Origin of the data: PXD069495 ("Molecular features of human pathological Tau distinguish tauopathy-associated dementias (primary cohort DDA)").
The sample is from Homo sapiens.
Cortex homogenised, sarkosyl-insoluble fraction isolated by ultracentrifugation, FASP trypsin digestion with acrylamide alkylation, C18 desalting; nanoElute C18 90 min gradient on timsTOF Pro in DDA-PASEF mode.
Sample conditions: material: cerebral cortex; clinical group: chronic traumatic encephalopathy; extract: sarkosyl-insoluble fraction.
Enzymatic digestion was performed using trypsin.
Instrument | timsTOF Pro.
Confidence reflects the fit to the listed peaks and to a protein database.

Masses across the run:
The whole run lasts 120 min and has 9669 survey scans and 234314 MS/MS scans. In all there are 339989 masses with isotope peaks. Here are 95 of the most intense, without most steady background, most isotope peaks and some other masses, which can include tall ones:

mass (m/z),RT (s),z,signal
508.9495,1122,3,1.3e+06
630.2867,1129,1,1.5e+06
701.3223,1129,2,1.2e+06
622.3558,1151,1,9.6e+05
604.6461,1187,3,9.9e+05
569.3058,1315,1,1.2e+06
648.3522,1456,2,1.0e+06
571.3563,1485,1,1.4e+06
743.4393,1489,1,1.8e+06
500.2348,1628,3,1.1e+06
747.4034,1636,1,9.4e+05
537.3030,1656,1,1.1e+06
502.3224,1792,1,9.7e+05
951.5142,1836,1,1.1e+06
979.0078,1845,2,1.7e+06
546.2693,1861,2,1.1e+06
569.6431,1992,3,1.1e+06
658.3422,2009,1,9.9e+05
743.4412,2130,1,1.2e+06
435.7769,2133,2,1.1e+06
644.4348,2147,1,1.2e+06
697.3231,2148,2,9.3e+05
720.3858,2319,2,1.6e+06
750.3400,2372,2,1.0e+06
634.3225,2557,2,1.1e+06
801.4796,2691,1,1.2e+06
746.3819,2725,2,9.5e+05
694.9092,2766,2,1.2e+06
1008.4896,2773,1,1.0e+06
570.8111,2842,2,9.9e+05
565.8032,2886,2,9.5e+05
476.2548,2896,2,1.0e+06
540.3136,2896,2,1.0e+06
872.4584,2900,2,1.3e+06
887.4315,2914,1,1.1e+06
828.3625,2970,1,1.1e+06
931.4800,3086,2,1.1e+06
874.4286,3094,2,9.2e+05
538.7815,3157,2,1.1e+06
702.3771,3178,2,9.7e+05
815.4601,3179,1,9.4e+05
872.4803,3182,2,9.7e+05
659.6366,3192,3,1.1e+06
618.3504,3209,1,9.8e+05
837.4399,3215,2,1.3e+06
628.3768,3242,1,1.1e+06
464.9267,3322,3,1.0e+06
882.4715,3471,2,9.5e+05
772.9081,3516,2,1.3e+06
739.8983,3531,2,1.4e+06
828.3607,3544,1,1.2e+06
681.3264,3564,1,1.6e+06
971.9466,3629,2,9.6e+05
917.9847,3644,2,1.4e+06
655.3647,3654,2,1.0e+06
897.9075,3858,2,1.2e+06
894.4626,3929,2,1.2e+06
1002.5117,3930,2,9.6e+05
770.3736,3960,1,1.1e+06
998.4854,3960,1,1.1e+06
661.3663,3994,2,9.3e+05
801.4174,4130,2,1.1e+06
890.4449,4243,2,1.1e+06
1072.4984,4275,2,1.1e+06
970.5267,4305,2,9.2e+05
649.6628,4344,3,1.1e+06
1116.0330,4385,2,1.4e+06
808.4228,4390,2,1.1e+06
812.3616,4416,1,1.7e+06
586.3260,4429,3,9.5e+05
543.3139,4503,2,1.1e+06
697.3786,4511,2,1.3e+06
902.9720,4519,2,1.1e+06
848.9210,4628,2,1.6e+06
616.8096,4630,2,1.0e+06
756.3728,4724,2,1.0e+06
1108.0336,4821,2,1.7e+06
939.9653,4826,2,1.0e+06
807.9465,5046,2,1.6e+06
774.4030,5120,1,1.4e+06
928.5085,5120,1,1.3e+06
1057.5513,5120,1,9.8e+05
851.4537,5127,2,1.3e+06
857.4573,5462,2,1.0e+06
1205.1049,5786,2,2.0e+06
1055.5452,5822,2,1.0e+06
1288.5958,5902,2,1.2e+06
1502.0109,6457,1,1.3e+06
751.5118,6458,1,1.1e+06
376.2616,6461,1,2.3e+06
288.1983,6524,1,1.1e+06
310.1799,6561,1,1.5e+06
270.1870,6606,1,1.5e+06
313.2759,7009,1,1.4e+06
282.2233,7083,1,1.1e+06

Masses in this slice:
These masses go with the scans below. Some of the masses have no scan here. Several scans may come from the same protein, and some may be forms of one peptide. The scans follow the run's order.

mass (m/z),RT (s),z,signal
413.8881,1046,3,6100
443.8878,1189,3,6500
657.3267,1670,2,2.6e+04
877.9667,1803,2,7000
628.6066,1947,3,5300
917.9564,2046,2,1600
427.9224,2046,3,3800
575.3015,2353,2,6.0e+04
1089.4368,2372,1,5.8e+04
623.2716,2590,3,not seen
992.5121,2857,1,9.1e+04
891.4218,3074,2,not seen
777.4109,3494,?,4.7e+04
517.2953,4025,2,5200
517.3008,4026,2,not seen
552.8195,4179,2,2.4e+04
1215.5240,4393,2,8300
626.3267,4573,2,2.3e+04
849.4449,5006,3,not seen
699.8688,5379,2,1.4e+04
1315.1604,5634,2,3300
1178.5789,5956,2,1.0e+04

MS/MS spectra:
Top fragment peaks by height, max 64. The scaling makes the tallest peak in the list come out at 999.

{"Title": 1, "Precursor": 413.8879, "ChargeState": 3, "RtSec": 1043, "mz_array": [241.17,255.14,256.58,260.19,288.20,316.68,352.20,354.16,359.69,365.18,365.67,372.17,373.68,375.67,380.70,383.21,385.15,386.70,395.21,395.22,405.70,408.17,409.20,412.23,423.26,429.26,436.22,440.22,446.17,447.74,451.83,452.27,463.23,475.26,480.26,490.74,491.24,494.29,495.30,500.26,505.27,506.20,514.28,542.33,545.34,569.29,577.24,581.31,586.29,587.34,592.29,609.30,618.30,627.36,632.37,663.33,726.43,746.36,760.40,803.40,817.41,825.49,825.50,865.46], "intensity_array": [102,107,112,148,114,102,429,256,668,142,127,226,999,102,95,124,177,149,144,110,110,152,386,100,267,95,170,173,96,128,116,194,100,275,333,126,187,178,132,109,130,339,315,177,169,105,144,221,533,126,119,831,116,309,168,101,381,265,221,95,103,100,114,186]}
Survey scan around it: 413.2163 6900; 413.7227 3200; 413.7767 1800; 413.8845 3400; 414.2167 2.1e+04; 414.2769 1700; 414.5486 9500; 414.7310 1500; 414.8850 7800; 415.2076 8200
Best candidate: no peptide assigned

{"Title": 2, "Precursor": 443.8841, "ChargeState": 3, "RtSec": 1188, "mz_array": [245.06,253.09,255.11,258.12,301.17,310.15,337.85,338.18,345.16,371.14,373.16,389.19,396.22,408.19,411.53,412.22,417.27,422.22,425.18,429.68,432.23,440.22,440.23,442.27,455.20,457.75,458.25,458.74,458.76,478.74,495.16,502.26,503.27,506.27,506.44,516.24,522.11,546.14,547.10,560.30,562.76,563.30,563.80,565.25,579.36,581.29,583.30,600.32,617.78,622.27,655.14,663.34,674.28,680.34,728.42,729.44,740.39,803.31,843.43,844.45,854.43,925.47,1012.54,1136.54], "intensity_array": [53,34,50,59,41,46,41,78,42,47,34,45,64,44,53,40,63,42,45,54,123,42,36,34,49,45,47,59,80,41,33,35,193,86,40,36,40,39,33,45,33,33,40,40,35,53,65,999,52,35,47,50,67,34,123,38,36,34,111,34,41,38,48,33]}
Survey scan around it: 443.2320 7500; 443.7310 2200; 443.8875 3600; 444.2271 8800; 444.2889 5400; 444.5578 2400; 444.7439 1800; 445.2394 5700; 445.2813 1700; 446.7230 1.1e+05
Best candidate: GM(ox)NPADKPAWAR
Posterior probability: 99%
Peak assignments: 600.32 -> y5, 503.27 -> y4, 432.23 -> y3, 728.42 -> y6, 506.27 -> y9^2, 583.30 -> y5-NH3, 258.12 -> int(AW), 458.25 -> y8^2 M+1, 457.75 -> y8^2, 563.80 -> y10^2 M+1, 412.22 -> int(PADK), 563.30 -> y10^2

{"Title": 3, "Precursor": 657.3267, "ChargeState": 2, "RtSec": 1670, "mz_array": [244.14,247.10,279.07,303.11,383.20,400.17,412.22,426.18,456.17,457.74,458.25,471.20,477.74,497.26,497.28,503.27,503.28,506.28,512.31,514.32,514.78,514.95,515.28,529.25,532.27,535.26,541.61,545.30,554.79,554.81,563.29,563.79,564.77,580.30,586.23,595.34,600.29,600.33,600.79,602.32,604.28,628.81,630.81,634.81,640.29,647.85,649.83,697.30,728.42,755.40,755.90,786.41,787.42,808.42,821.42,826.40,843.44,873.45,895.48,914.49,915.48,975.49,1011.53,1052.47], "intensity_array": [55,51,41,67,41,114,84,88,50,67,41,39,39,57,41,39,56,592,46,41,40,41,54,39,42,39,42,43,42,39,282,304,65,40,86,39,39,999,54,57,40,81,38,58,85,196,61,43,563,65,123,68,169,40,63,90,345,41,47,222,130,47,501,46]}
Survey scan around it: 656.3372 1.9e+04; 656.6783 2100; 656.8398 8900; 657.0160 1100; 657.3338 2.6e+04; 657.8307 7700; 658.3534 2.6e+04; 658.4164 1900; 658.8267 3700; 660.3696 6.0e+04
Against scan 2, the neutral mass is about 15.99 Da lighter. The peaks in common include that scan's y4, y5, y6, y8^2, y9^2 and y10^2.
Best candidate: GMNPADKPAWAR
Posterior probability: 99%
Peak assignments: 600.33 -> y5, 506.28 -> y9^2, 728.42 -> y6, 1011.53 -> y9, 843.44 -> y7, 563.79 -> y10^2 M+1, 563.29 -> y10^2, 914.49 -> y8, 400.17 -> b4, 586.23 -> b6, 412.22 -> int(PADK), 628.81 -> y11^2, 303.11 -> b3, 457.74 -> y8^2, 497.26 -> y9-H2O^2, 697.30 -> b7-NH3, 554.79 -> y10-NH3^2, 471.20 -> b5, 503.27 -> y4

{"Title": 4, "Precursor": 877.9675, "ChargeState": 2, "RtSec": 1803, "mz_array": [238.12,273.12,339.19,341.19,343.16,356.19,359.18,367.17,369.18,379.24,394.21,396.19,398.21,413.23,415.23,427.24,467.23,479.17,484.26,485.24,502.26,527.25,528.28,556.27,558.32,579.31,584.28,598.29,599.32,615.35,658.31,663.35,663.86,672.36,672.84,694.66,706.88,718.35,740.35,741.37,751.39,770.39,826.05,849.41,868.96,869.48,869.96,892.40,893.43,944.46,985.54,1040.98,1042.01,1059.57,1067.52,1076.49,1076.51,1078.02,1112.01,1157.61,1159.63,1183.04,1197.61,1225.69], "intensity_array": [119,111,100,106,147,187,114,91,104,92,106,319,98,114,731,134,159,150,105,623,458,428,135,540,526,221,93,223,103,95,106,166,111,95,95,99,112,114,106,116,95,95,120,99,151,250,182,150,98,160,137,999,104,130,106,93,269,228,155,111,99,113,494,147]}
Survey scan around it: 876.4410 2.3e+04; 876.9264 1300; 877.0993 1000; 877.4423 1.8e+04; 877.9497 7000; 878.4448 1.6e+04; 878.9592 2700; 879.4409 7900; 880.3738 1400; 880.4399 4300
Best candidate: VGVSSKPDSSPVLSPGNK
Posterior probability: 90%
Peak assignments: 415.23 -> y4, 485.24 -> y5-NH3, 558.32 -> b6, 1197.61 -> y12, 502.26 -> y5, 663.35 -> y13^2, 944.46 -> b10, 868.96 -> parent-H2O^2, 985.54 -> y10, 706.88 -> y14^2, 484.26 -> y5-H2O, 599.32 -> y12^2, 398.21 -> y4-NH3, 615.35 -> y6, 770.39 -> b8

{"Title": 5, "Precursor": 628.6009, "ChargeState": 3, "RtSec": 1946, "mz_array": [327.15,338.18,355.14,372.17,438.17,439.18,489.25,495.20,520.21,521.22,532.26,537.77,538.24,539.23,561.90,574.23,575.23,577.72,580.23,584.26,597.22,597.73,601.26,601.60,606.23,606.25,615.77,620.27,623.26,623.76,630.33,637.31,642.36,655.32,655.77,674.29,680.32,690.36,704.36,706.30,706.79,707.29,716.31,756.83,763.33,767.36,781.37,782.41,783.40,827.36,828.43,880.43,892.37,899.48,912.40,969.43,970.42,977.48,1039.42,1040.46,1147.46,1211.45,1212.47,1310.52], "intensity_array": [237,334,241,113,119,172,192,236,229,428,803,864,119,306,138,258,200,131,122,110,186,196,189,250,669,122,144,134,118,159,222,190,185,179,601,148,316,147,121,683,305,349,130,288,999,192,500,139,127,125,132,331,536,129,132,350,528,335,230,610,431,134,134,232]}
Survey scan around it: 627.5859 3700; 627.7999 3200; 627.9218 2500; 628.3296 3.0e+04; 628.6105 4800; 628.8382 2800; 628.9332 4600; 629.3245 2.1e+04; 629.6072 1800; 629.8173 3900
Best candidate: QGWTTVGDM(ox)EGC(pam)GHYR
Posterior probability: 99%
Peak assignments: 763.33 -> y6, 532.26 -> y4, 706.30 -> y5, 606.23 -> y10^2, 655.77 -> y11^2, 892.37 -> y7, 1147.46 -> y10-CH4SO, 338.18 -> y2, 574.23 -> y10-CH4SO^2, 355.14 -> b3-NH3, 1310.52 -> y11, 1039.42 -> y8, 520.21 -> y8^2, 597.73 -> y10-H2O^2 M+1, 597.22 -> y10-H2O^2, 655.32 -> b6-H2O, 623.76 -> y11-CH4SO^2, 1211.45 -> y10, 577.72 -> y9^2, 827.36 -> b8-H2O, 438.17 -> y7-NH3^2, 372.17 -> b3

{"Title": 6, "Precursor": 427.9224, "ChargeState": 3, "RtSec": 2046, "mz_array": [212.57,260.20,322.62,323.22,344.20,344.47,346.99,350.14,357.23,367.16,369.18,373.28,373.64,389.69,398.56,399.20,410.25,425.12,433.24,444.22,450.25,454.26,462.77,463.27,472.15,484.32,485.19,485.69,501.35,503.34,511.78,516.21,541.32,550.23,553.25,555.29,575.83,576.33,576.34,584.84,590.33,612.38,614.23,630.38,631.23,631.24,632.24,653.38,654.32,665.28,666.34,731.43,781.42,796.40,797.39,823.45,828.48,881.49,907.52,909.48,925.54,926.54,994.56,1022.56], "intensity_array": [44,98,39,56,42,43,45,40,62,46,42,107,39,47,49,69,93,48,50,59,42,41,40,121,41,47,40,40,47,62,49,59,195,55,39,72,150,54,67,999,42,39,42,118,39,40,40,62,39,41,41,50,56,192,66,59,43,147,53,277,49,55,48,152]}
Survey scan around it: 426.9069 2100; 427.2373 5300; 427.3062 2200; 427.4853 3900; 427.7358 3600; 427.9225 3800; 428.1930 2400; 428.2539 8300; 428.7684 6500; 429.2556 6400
Best candidate: LSRPPTEQLLK
Posterior probability: 99%
Peak assignments: 584.84 -> y10^2, 909.48 -> b8, 541.32 -> y9^2, 1022.56 -> b9, 575.83 -> y10-H2O^2, 881.49 -> a8, 463.27 -> y8^2, 630.38 -> y5, 373.28 -> y3, 260.20 -> y2, 357.23 -> b3, 781.42 -> b7, 926.54 -> y8 M+1, 576.33 -> y10-NH3^2, 907.52 -> y8-H2O, 731.43 -> y6, 511.78 -> b9^2, 925.54 -> y8, 501.35 -> y4, 484.32 -> y4-NH3, 828.48 -> y7, 454.26 -> y8-H2O^2, 666.34 -> int(PPTEQL), 612.38 -> y5-H2O

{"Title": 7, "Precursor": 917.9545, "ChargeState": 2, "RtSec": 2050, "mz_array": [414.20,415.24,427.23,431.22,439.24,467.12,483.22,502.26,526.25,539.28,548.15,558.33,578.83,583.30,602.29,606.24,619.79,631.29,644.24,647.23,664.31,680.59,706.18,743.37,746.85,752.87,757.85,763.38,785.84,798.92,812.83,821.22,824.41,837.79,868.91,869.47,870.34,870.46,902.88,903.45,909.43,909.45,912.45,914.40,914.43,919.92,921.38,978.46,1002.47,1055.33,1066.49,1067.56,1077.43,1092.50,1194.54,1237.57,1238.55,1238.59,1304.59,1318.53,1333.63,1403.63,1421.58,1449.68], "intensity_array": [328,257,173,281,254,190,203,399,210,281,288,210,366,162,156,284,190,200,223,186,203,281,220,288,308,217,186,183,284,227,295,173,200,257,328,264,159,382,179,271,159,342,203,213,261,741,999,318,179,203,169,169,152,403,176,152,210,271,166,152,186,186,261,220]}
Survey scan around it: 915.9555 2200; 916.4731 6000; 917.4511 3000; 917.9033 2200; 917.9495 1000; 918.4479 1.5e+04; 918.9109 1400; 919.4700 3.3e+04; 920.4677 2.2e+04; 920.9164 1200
Best candidate: no confident match

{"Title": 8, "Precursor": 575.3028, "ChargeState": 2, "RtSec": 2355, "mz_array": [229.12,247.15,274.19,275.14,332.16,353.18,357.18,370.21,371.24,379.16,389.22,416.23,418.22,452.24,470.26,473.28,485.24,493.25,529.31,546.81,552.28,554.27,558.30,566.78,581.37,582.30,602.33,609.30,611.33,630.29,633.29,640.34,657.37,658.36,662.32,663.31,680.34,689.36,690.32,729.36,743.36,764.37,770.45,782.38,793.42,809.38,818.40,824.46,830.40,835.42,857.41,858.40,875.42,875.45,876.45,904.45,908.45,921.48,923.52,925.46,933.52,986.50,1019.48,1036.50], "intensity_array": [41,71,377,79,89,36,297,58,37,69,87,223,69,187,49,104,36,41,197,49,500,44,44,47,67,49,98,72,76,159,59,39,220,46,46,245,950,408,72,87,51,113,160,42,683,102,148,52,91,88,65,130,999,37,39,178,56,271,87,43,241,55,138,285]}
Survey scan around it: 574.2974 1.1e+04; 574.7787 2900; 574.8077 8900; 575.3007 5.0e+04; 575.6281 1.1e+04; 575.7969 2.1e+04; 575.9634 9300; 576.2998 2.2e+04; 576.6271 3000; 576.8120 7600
Best candidate: LDQLQYDVR
Posterior probability: 99%
Peak assignments: 680.34 -> y5, 793.42 -> y6, 552.28 -> y4, 274.19 -> y2, 357.18 -> b3, 1036.50 -> y8, 921.48 -> y7, 663.31 -> y5-NH3, 452.24 -> y7-H2O^2, 904.45 -> y7-NH3, 1019.48 -> y8-NH3, 858.40 -> b7-H2O, 332.16 -> y5-NH3^2, 389.22 -> y3, 370.21 -> int(QLQ), 743.36 -> b6-H2O, 470.26 -> b4, 566.78 -> parent-NH3^2, 662.32 -> y5-H2O, 229.12 -> b2, 485.24 -> int(DQLQ)
Probable co-eluting peptide: SQYLQLGPSR, 2+, precursor 574.81. Ions: 379.16 -> b3, 416.23 -> y4, 529.31 -> y5, 657.37 -> y6, 770.45 -> y7, 933.52 -> y8

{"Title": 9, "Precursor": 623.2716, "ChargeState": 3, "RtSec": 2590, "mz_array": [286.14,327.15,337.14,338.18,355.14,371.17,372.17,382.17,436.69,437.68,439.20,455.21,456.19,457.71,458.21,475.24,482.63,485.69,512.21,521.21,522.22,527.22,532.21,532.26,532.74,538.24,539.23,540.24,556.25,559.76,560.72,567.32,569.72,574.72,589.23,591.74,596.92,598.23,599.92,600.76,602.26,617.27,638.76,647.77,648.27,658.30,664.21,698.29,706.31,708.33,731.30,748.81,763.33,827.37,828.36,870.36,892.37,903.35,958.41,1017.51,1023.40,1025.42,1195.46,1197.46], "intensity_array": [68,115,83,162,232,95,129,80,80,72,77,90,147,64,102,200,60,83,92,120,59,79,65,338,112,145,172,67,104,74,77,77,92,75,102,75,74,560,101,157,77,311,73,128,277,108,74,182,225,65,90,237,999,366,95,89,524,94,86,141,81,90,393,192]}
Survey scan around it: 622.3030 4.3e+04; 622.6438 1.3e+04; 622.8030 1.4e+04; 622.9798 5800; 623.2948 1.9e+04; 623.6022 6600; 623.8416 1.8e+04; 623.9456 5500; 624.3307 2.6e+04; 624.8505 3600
Against scan 5, this peptide measures about 15.99 Da lighter. Recurring here: that scan's b3, y2, y4, y5, y6 and y7. Moved by the same mass, divided by the ion's charge: scan 5's y8^2 to 512.21, y9^2 to 569.72, y10 to 1195.46, y10^2 to 598.23, y11^2 to 647.77.
Best candidate: QGWTTVGDMEGC(pam)GHYR
Posterior probability: 99%
Peak assignments: 763.33 -> y6, 598.23 -> y10^2, 892.37 -> y7, 1195.46 -> y10, 827.37 -> b8-H2O, 532.26 -> y4, 617.27 -> parent-H2O^3, 748.81 -> y13^2, 355.14 -> b3-NH3, 706.31 -> y5, 475.24 -> y3, 698.29 -> y12^2, 338.18 -> y2, 456.19 -> b4-NH3, 372.17 -> b3, 647.77 -> y11^2, 556.25 -> b5-H2O, 458.21 -> y3-NH3, 589.23 -> y10-H2O^2, 828.36 -> b8-NH3, 512.21 -> y8^2, 569.72 -> y9^2, 455.21 -> b4-H2O, 870.36 -> y15^2, 958.41 -> b9-H2O, 1023.40 -> y8, 382.17 -> y6^2, 560.72 -> y9-H2O^2, 638.76 -> y11-H2O^2, 437.68 -> y7-H2O^2

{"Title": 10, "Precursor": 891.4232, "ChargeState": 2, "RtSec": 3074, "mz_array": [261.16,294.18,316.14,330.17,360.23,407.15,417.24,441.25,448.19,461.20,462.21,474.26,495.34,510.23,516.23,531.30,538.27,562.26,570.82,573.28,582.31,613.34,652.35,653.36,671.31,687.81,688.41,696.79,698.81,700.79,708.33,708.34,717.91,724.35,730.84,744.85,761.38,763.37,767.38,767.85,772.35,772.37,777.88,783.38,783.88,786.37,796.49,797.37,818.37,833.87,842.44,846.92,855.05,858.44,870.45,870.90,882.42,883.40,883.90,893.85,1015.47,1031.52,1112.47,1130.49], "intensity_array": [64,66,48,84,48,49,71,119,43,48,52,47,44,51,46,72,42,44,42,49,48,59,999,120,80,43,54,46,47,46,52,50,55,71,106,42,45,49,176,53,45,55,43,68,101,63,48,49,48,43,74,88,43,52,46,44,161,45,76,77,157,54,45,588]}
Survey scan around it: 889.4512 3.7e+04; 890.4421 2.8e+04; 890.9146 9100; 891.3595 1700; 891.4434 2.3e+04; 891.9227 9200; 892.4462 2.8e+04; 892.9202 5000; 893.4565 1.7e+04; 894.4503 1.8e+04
Best candidate: SELVADREDDPNFFK
Posterior probability: 99%
Peak assignments: 652.35 -> y5, 1130.49 -> b10, 767.38 -> y6, 882.42 -> parent-H2O^2, 1015.47 -> b9, 441.25 -> y3, 783.88 -> y13^2 M+1, 330.17 -> b3, 671.31 -> b12^2, 783.38 -> y13^2, 294.18 -> y2, 818.37 -> b14^2, 883.40 -> b8-NH3, 1112.47 -> b10-H2O, 744.85 -> b13^2, 538.27 -> y4-NH3

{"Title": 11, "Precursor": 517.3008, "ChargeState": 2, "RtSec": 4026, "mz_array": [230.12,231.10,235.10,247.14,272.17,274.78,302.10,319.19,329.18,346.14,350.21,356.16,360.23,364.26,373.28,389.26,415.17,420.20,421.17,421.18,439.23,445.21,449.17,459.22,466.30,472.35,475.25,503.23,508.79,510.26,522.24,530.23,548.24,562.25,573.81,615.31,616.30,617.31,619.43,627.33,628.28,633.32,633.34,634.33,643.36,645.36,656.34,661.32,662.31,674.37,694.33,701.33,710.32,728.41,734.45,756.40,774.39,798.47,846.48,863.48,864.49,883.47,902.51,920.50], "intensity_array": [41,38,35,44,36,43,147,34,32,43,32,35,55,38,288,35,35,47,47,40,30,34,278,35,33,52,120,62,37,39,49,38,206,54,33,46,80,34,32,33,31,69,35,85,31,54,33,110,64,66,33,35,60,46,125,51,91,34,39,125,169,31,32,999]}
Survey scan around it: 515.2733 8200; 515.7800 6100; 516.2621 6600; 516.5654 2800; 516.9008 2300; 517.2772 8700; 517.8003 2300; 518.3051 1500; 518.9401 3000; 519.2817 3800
Best candidate: IGEDFVLLK
Posterior probability: 99%
Peak assignments: 920.50 -> y8, 373.28 -> y3, 449.17 -> int(GEDF), 734.45 -> y6, 863.48 -> y7, 475.25 -> int(DFVL), 661.32 -> b6, 774.39 -> b7, 360.23 -> int(FVL), 562.25 -> b5, 472.35 -> y4, 756.40 -> b7-H2O, 247.14 -> int(FV), 846.48 -> y7-NH3, 508.79 -> parent-NH3^2, 902.51 -> y8-H2O, 619.43 -> y5

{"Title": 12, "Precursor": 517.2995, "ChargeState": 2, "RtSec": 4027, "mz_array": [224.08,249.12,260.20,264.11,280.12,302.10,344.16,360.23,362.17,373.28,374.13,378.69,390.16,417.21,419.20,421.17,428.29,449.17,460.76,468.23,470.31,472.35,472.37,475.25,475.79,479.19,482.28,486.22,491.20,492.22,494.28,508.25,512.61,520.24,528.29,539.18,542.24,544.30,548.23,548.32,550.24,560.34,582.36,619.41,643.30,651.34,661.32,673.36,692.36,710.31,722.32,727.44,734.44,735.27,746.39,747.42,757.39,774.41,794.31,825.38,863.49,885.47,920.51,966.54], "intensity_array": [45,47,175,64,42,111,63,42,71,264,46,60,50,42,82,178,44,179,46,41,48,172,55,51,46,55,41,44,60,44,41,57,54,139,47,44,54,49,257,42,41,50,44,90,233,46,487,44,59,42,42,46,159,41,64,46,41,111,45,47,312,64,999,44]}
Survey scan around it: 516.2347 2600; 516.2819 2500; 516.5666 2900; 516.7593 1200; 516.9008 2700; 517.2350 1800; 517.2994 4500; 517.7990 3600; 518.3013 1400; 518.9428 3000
Same precursor as scan 11 and at about the same time. Recurring here: scan 11's b6, b7, y3, y4, y5, y6, y7 and y8.
Best candidate: IGEDFVLLK
Posterior probability: 99%
Peak assignments: 920.51 -> y8, 661.32 -> b6, 863.49 -> y7, 373.28 -> y3, 643.30 -> b6-H2O, 449.17 -> int(GEDF), 260.20 -> y2, 472.35 -> y4, 734.44 -> y6, 302.10 -> int(GED), 774.41 -> b7, 619.41 -> y5, 362.17 -> int(DFV), 475.25 -> int(DFVL), 460.76 -> y8^2, 360.23 -> int(FVL)

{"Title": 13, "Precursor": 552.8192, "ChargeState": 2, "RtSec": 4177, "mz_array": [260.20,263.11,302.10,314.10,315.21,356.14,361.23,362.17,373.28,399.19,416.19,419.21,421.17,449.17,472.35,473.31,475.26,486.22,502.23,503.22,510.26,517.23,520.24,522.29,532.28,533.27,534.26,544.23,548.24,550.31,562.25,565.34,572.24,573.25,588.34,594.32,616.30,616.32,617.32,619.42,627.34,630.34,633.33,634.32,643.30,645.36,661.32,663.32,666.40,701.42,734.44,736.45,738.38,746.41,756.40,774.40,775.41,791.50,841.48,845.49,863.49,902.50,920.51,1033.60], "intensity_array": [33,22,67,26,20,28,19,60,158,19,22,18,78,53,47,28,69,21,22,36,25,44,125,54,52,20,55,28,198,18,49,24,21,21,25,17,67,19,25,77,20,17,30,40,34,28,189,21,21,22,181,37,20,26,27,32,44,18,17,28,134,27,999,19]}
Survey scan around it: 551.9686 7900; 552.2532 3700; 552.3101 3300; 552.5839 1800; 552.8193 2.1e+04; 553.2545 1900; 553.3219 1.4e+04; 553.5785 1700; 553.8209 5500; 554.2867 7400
Compared with scan 11, the neutral mass is about 71.04 Da heavier. Shared peaks include that scan's y3, y4, y5, y6, y7 and y8.
Best candidate: AIGEDFVLLK
Posterior probability: 99%
Peak assignments: 920.51 -> y8, 734.44 -> y6, 373.28 -> y3, 863.49 -> y7, 619.42 -> y5, 302.10 -> int(GED), 362.17 -> int(DFV), 449.17 -> int(GEDF), 472.35 -> y4, 260.20 -> y2, 473.31 -> int(FVLL), 845.49 -> y7-H2O, 902.50 -> y8-H2O, 486.22 -> b5, 1033.60 -> y9

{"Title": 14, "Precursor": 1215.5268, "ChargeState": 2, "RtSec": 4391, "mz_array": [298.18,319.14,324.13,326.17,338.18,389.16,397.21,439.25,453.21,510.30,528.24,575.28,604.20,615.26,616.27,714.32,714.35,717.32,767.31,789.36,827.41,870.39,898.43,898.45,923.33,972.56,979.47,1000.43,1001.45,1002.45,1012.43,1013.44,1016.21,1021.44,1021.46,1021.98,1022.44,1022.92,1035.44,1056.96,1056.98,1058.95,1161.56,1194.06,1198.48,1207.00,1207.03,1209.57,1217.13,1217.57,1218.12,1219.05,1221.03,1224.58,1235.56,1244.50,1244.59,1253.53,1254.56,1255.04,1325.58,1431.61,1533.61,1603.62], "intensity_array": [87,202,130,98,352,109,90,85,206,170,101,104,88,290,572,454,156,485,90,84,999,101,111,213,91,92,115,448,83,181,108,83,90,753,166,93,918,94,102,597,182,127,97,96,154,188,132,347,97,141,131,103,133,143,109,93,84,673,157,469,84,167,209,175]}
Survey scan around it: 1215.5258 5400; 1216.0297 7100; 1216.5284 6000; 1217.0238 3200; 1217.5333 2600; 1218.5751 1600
Best candidate: WMAPEVIAC(pam)DENPDATYDYR
Posterior probability: 99%
Peak assignments: 827.41 -> b7, 1021.44 -> y17^2, 1056.96 -> y18^2, 616.27 -> y4, 717.32 -> y5, 714.32 -> b6, 1000.43 -> y8, 338.18 -> y2, 615.26 -> b5, 898.45 -> b8, 453.21 -> y3, 1207.00 -> parent-NH3^2, 1603.62 -> y13, 389.16 -> b3, 1012.43 -> y17-H2O^2, 326.17 -> int(PEV), 397.21 -> int(APEV), 439.25 -> int(PEVI)

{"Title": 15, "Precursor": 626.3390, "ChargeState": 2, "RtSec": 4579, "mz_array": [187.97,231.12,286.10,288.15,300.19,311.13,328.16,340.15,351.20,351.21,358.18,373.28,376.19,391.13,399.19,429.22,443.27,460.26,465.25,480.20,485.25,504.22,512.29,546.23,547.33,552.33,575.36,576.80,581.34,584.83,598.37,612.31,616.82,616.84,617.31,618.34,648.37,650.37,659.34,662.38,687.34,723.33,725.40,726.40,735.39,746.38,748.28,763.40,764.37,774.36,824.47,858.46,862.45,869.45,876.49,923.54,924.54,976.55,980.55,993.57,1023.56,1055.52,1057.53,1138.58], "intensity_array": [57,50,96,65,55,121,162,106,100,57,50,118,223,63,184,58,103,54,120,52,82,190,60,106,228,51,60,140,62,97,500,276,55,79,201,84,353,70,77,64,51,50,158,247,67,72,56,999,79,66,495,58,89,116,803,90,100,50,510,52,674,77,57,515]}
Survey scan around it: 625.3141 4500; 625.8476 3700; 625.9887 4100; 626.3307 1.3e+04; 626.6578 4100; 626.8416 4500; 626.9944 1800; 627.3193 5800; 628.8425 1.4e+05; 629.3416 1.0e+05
Best candidate: IDFIDTC(pam)LIK
Posterior probability: 99%
Peak assignments: 763.40 -> y6, 876.49 -> y7, 1023.56 -> y8, 1138.58 -> y9, 648.37 -> y5, 547.33 -> y4, 376.19 -> b3, 373.28 -> y3, 746.38 -> y6-NH3, 391.13 -> int(DTC(pam)), 687.34 -> b6-H2O

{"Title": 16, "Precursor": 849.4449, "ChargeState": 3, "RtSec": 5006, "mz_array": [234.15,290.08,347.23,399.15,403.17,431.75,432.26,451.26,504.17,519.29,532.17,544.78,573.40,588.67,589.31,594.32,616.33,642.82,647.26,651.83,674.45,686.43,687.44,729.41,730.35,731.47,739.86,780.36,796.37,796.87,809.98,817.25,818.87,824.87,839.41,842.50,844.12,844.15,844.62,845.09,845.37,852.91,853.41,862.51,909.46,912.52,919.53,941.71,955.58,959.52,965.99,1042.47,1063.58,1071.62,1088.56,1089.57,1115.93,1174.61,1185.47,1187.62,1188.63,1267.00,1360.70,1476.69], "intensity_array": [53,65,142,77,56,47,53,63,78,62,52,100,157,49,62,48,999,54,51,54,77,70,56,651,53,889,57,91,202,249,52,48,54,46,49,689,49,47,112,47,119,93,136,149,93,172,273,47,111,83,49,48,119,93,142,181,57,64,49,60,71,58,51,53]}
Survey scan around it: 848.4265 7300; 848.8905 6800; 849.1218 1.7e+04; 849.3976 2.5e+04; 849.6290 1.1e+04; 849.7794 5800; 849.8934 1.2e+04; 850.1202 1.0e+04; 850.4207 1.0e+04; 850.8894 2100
Best candidate: AKPYEGSILEVDC(pam)DILIPAATEK
Posterior probability: 99%
Peak assignments: 616.33 -> y6, 842.50 -> y8, 729.41 -> y7, 796.87 -> b14^2 M+1, 796.37 -> b14^2, 1088.56 -> b10, 853.41 -> b15^2 M+1, 955.58 -> y9, 544.78 -> b10^2, 909.46 -> b16^2, 852.91 -> b15^2, 959.52 -> b9, 504.17 -> int(VDC(pam)D), 1188.63 -> b11 M+1, 290.08 -> int(DC(pam)), 589.31 -> b5, 519.29 -> y5, 1187.62 -> b11, 403.17 -> int(C(pam)DI), 651.83 -> b12^2, 642.82 -> b12-H2O^2, 730.35 -> b13-NH3^2, 1476.69 -> b13, 965.99 -> b17^2, 594.32 -> b11^2

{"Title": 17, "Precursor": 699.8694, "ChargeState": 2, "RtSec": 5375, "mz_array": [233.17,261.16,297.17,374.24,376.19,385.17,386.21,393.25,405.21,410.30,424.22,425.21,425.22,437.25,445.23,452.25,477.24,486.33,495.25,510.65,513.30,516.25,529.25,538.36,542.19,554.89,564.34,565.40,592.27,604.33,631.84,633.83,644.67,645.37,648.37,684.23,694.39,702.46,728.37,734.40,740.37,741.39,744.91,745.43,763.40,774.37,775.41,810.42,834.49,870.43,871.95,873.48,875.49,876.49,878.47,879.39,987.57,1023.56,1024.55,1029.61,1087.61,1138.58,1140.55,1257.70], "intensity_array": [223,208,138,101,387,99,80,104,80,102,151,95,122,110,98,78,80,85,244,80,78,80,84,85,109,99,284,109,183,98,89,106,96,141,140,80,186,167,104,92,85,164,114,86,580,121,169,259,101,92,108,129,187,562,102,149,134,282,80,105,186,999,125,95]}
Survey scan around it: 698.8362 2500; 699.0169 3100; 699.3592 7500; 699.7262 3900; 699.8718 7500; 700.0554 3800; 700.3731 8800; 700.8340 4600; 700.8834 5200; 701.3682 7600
Relative to scan 15, this peptide measures about 147.06 Da heavier. Recurring here: that scan's y6, y7, y8 and y9.
Best candidate: FIDFIDTC(pam)LIK
Posterior probability: 99%
Peak assignments: 1138.58 -> y9, 763.40 -> y6, 876.49 -> y7, 376.19 -> b3, 1023.56 -> y8, 233.17 -> a2, 261.16 -> b2, 477.24 -> int(FIDT)

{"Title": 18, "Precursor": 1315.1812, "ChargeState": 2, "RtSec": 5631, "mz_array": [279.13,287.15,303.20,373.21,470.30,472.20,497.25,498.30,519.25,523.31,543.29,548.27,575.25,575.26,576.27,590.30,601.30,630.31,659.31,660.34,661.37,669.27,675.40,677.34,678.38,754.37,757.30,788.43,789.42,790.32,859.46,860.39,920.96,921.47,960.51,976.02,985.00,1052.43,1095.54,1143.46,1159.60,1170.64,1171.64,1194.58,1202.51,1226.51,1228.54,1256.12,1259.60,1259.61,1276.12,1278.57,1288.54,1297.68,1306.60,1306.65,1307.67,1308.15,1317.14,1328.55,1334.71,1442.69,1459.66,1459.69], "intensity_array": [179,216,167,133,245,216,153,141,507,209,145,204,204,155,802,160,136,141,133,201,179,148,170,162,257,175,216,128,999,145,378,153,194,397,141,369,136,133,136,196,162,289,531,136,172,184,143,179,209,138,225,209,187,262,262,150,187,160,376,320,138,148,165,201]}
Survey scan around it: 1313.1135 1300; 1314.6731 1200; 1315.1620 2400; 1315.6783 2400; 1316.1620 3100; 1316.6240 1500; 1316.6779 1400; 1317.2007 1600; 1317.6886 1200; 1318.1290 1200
Best candidate: VDLGIYQPGGSGDSIPITALVGGEGTR
Posterior probability: 90%
Peak assignments: 789.42 -> b7, 576.27 -> y6, 519.25 -> y5, 921.47 -> y20^2 M+1, 859.46 -> y9, 976.02 -> y21-H2O^2, 1170.64 -> y12, 1259.60 -> b13, 1459.69 -> b15, 920.96 -> y20^2, 661.37 -> b6, 1306.65 -> parent-NH3^2, 1442.69 -> b15-NH3, 498.30 -> b5, 960.51 -> y10, 985.00 -> y21^2, 788.43 -> y8

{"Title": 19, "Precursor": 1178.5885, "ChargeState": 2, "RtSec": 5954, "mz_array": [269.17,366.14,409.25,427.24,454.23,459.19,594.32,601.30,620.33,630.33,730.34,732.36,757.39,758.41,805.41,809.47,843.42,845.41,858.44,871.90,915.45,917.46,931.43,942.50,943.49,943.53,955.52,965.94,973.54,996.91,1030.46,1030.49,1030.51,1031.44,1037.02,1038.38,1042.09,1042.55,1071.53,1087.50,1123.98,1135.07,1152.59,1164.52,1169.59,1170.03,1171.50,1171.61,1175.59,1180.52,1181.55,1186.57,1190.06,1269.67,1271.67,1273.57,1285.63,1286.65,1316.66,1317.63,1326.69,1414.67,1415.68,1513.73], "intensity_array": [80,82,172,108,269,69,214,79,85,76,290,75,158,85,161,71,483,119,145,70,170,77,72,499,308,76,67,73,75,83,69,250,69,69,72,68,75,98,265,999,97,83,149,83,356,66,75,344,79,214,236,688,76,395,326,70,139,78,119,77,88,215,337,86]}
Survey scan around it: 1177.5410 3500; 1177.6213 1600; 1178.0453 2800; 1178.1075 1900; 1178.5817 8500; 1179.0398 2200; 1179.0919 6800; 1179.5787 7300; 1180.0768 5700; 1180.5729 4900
Best candidate: DPAGIFELVEVVGN(deam)GTYGQVYK
Posterior probability: 98%
Peak assignments: 1087.50 -> y10, 1186.57 -> y11, 942.50 -> b9, 843.42 -> b8, 1269.67 -> b12, 1169.59 -> parent-H2O^2, 1415.68 -> y13 M+1, 730.34 -> b7, 454.23 -> b5, 1071.53 -> b10, 1030.49 -> y9, 1414.67 -> y13, 594.32 -> y5, 409.25 -> y3, 915.45 -> y8, 805.41 -> y15-NH3^2, 757.39 -> y6, 1152.59 -> b11-H2O, 858.44 -> y7, 1285.63 -> y12, 1326.69 -> b13, 1513.73 -> y14, 601.30 -> b6, 1037.02 -> y19^2

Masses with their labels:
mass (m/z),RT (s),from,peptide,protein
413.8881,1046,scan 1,unknown,-
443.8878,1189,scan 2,GM(ox)NPADKPAWAR,MINK1
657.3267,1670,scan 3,GMNPADKPAWAR,MINK1
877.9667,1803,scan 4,VGVSSKPDSSPVLSPGNK,MINK1
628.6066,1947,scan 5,QGWTTVGDM(ox)EGC(pam)GHYR,MINK1
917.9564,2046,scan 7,unknown,-
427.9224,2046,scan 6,LSRPPTEQLLK,MINK1
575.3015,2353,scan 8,LDQLQYDVR,MINK1
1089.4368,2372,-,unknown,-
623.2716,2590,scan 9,QGWTTVGDMEGC(pam)GHYR,MINK1
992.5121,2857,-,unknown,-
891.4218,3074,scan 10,SELVADREDDPNFFK,GLUD2
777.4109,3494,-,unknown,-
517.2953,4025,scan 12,IGEDFVLLK,a variant or close relative of MINK1
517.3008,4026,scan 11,IGEDFVLLK,a variant or close relative of MINK1
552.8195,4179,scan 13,AIGEDFVLLK,a variant or close relative of MINK1
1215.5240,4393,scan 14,WMAPEVIAC(pam)DENPDATYDYR,MINK1 (or a close relative)
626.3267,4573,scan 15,IDFIDTC(pam)LIK,MINK1
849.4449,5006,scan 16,AKPYEGSILEVDC(pam)DILIPAATEK,GLUD2
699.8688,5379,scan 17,FIDFIDTC(pam)LIK,MINK1
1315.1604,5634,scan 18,VDLGIYQPGGSGDSIPITALVGGEGTR,MINK1
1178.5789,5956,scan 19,DPAGIFELVEVVGN(deam)GTYGQVYK,MINK1 (or a close relative)

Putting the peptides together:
- Scans 2, 3, 4, 5, 6, 8, 9, 11, 12, 13, 14, 15, 17, 18 and 19: 12 peptides of Misshapen-like kinase 1 (MINK1, Q8N4C8) or of its close relatives.
- Scans 10 and 16: 2 peptides of Glutamate dehydrogenase 2, mitochondrial (GLUD2, P49448). These scans cover residues 54-68 and 364-386 of its 558 residues.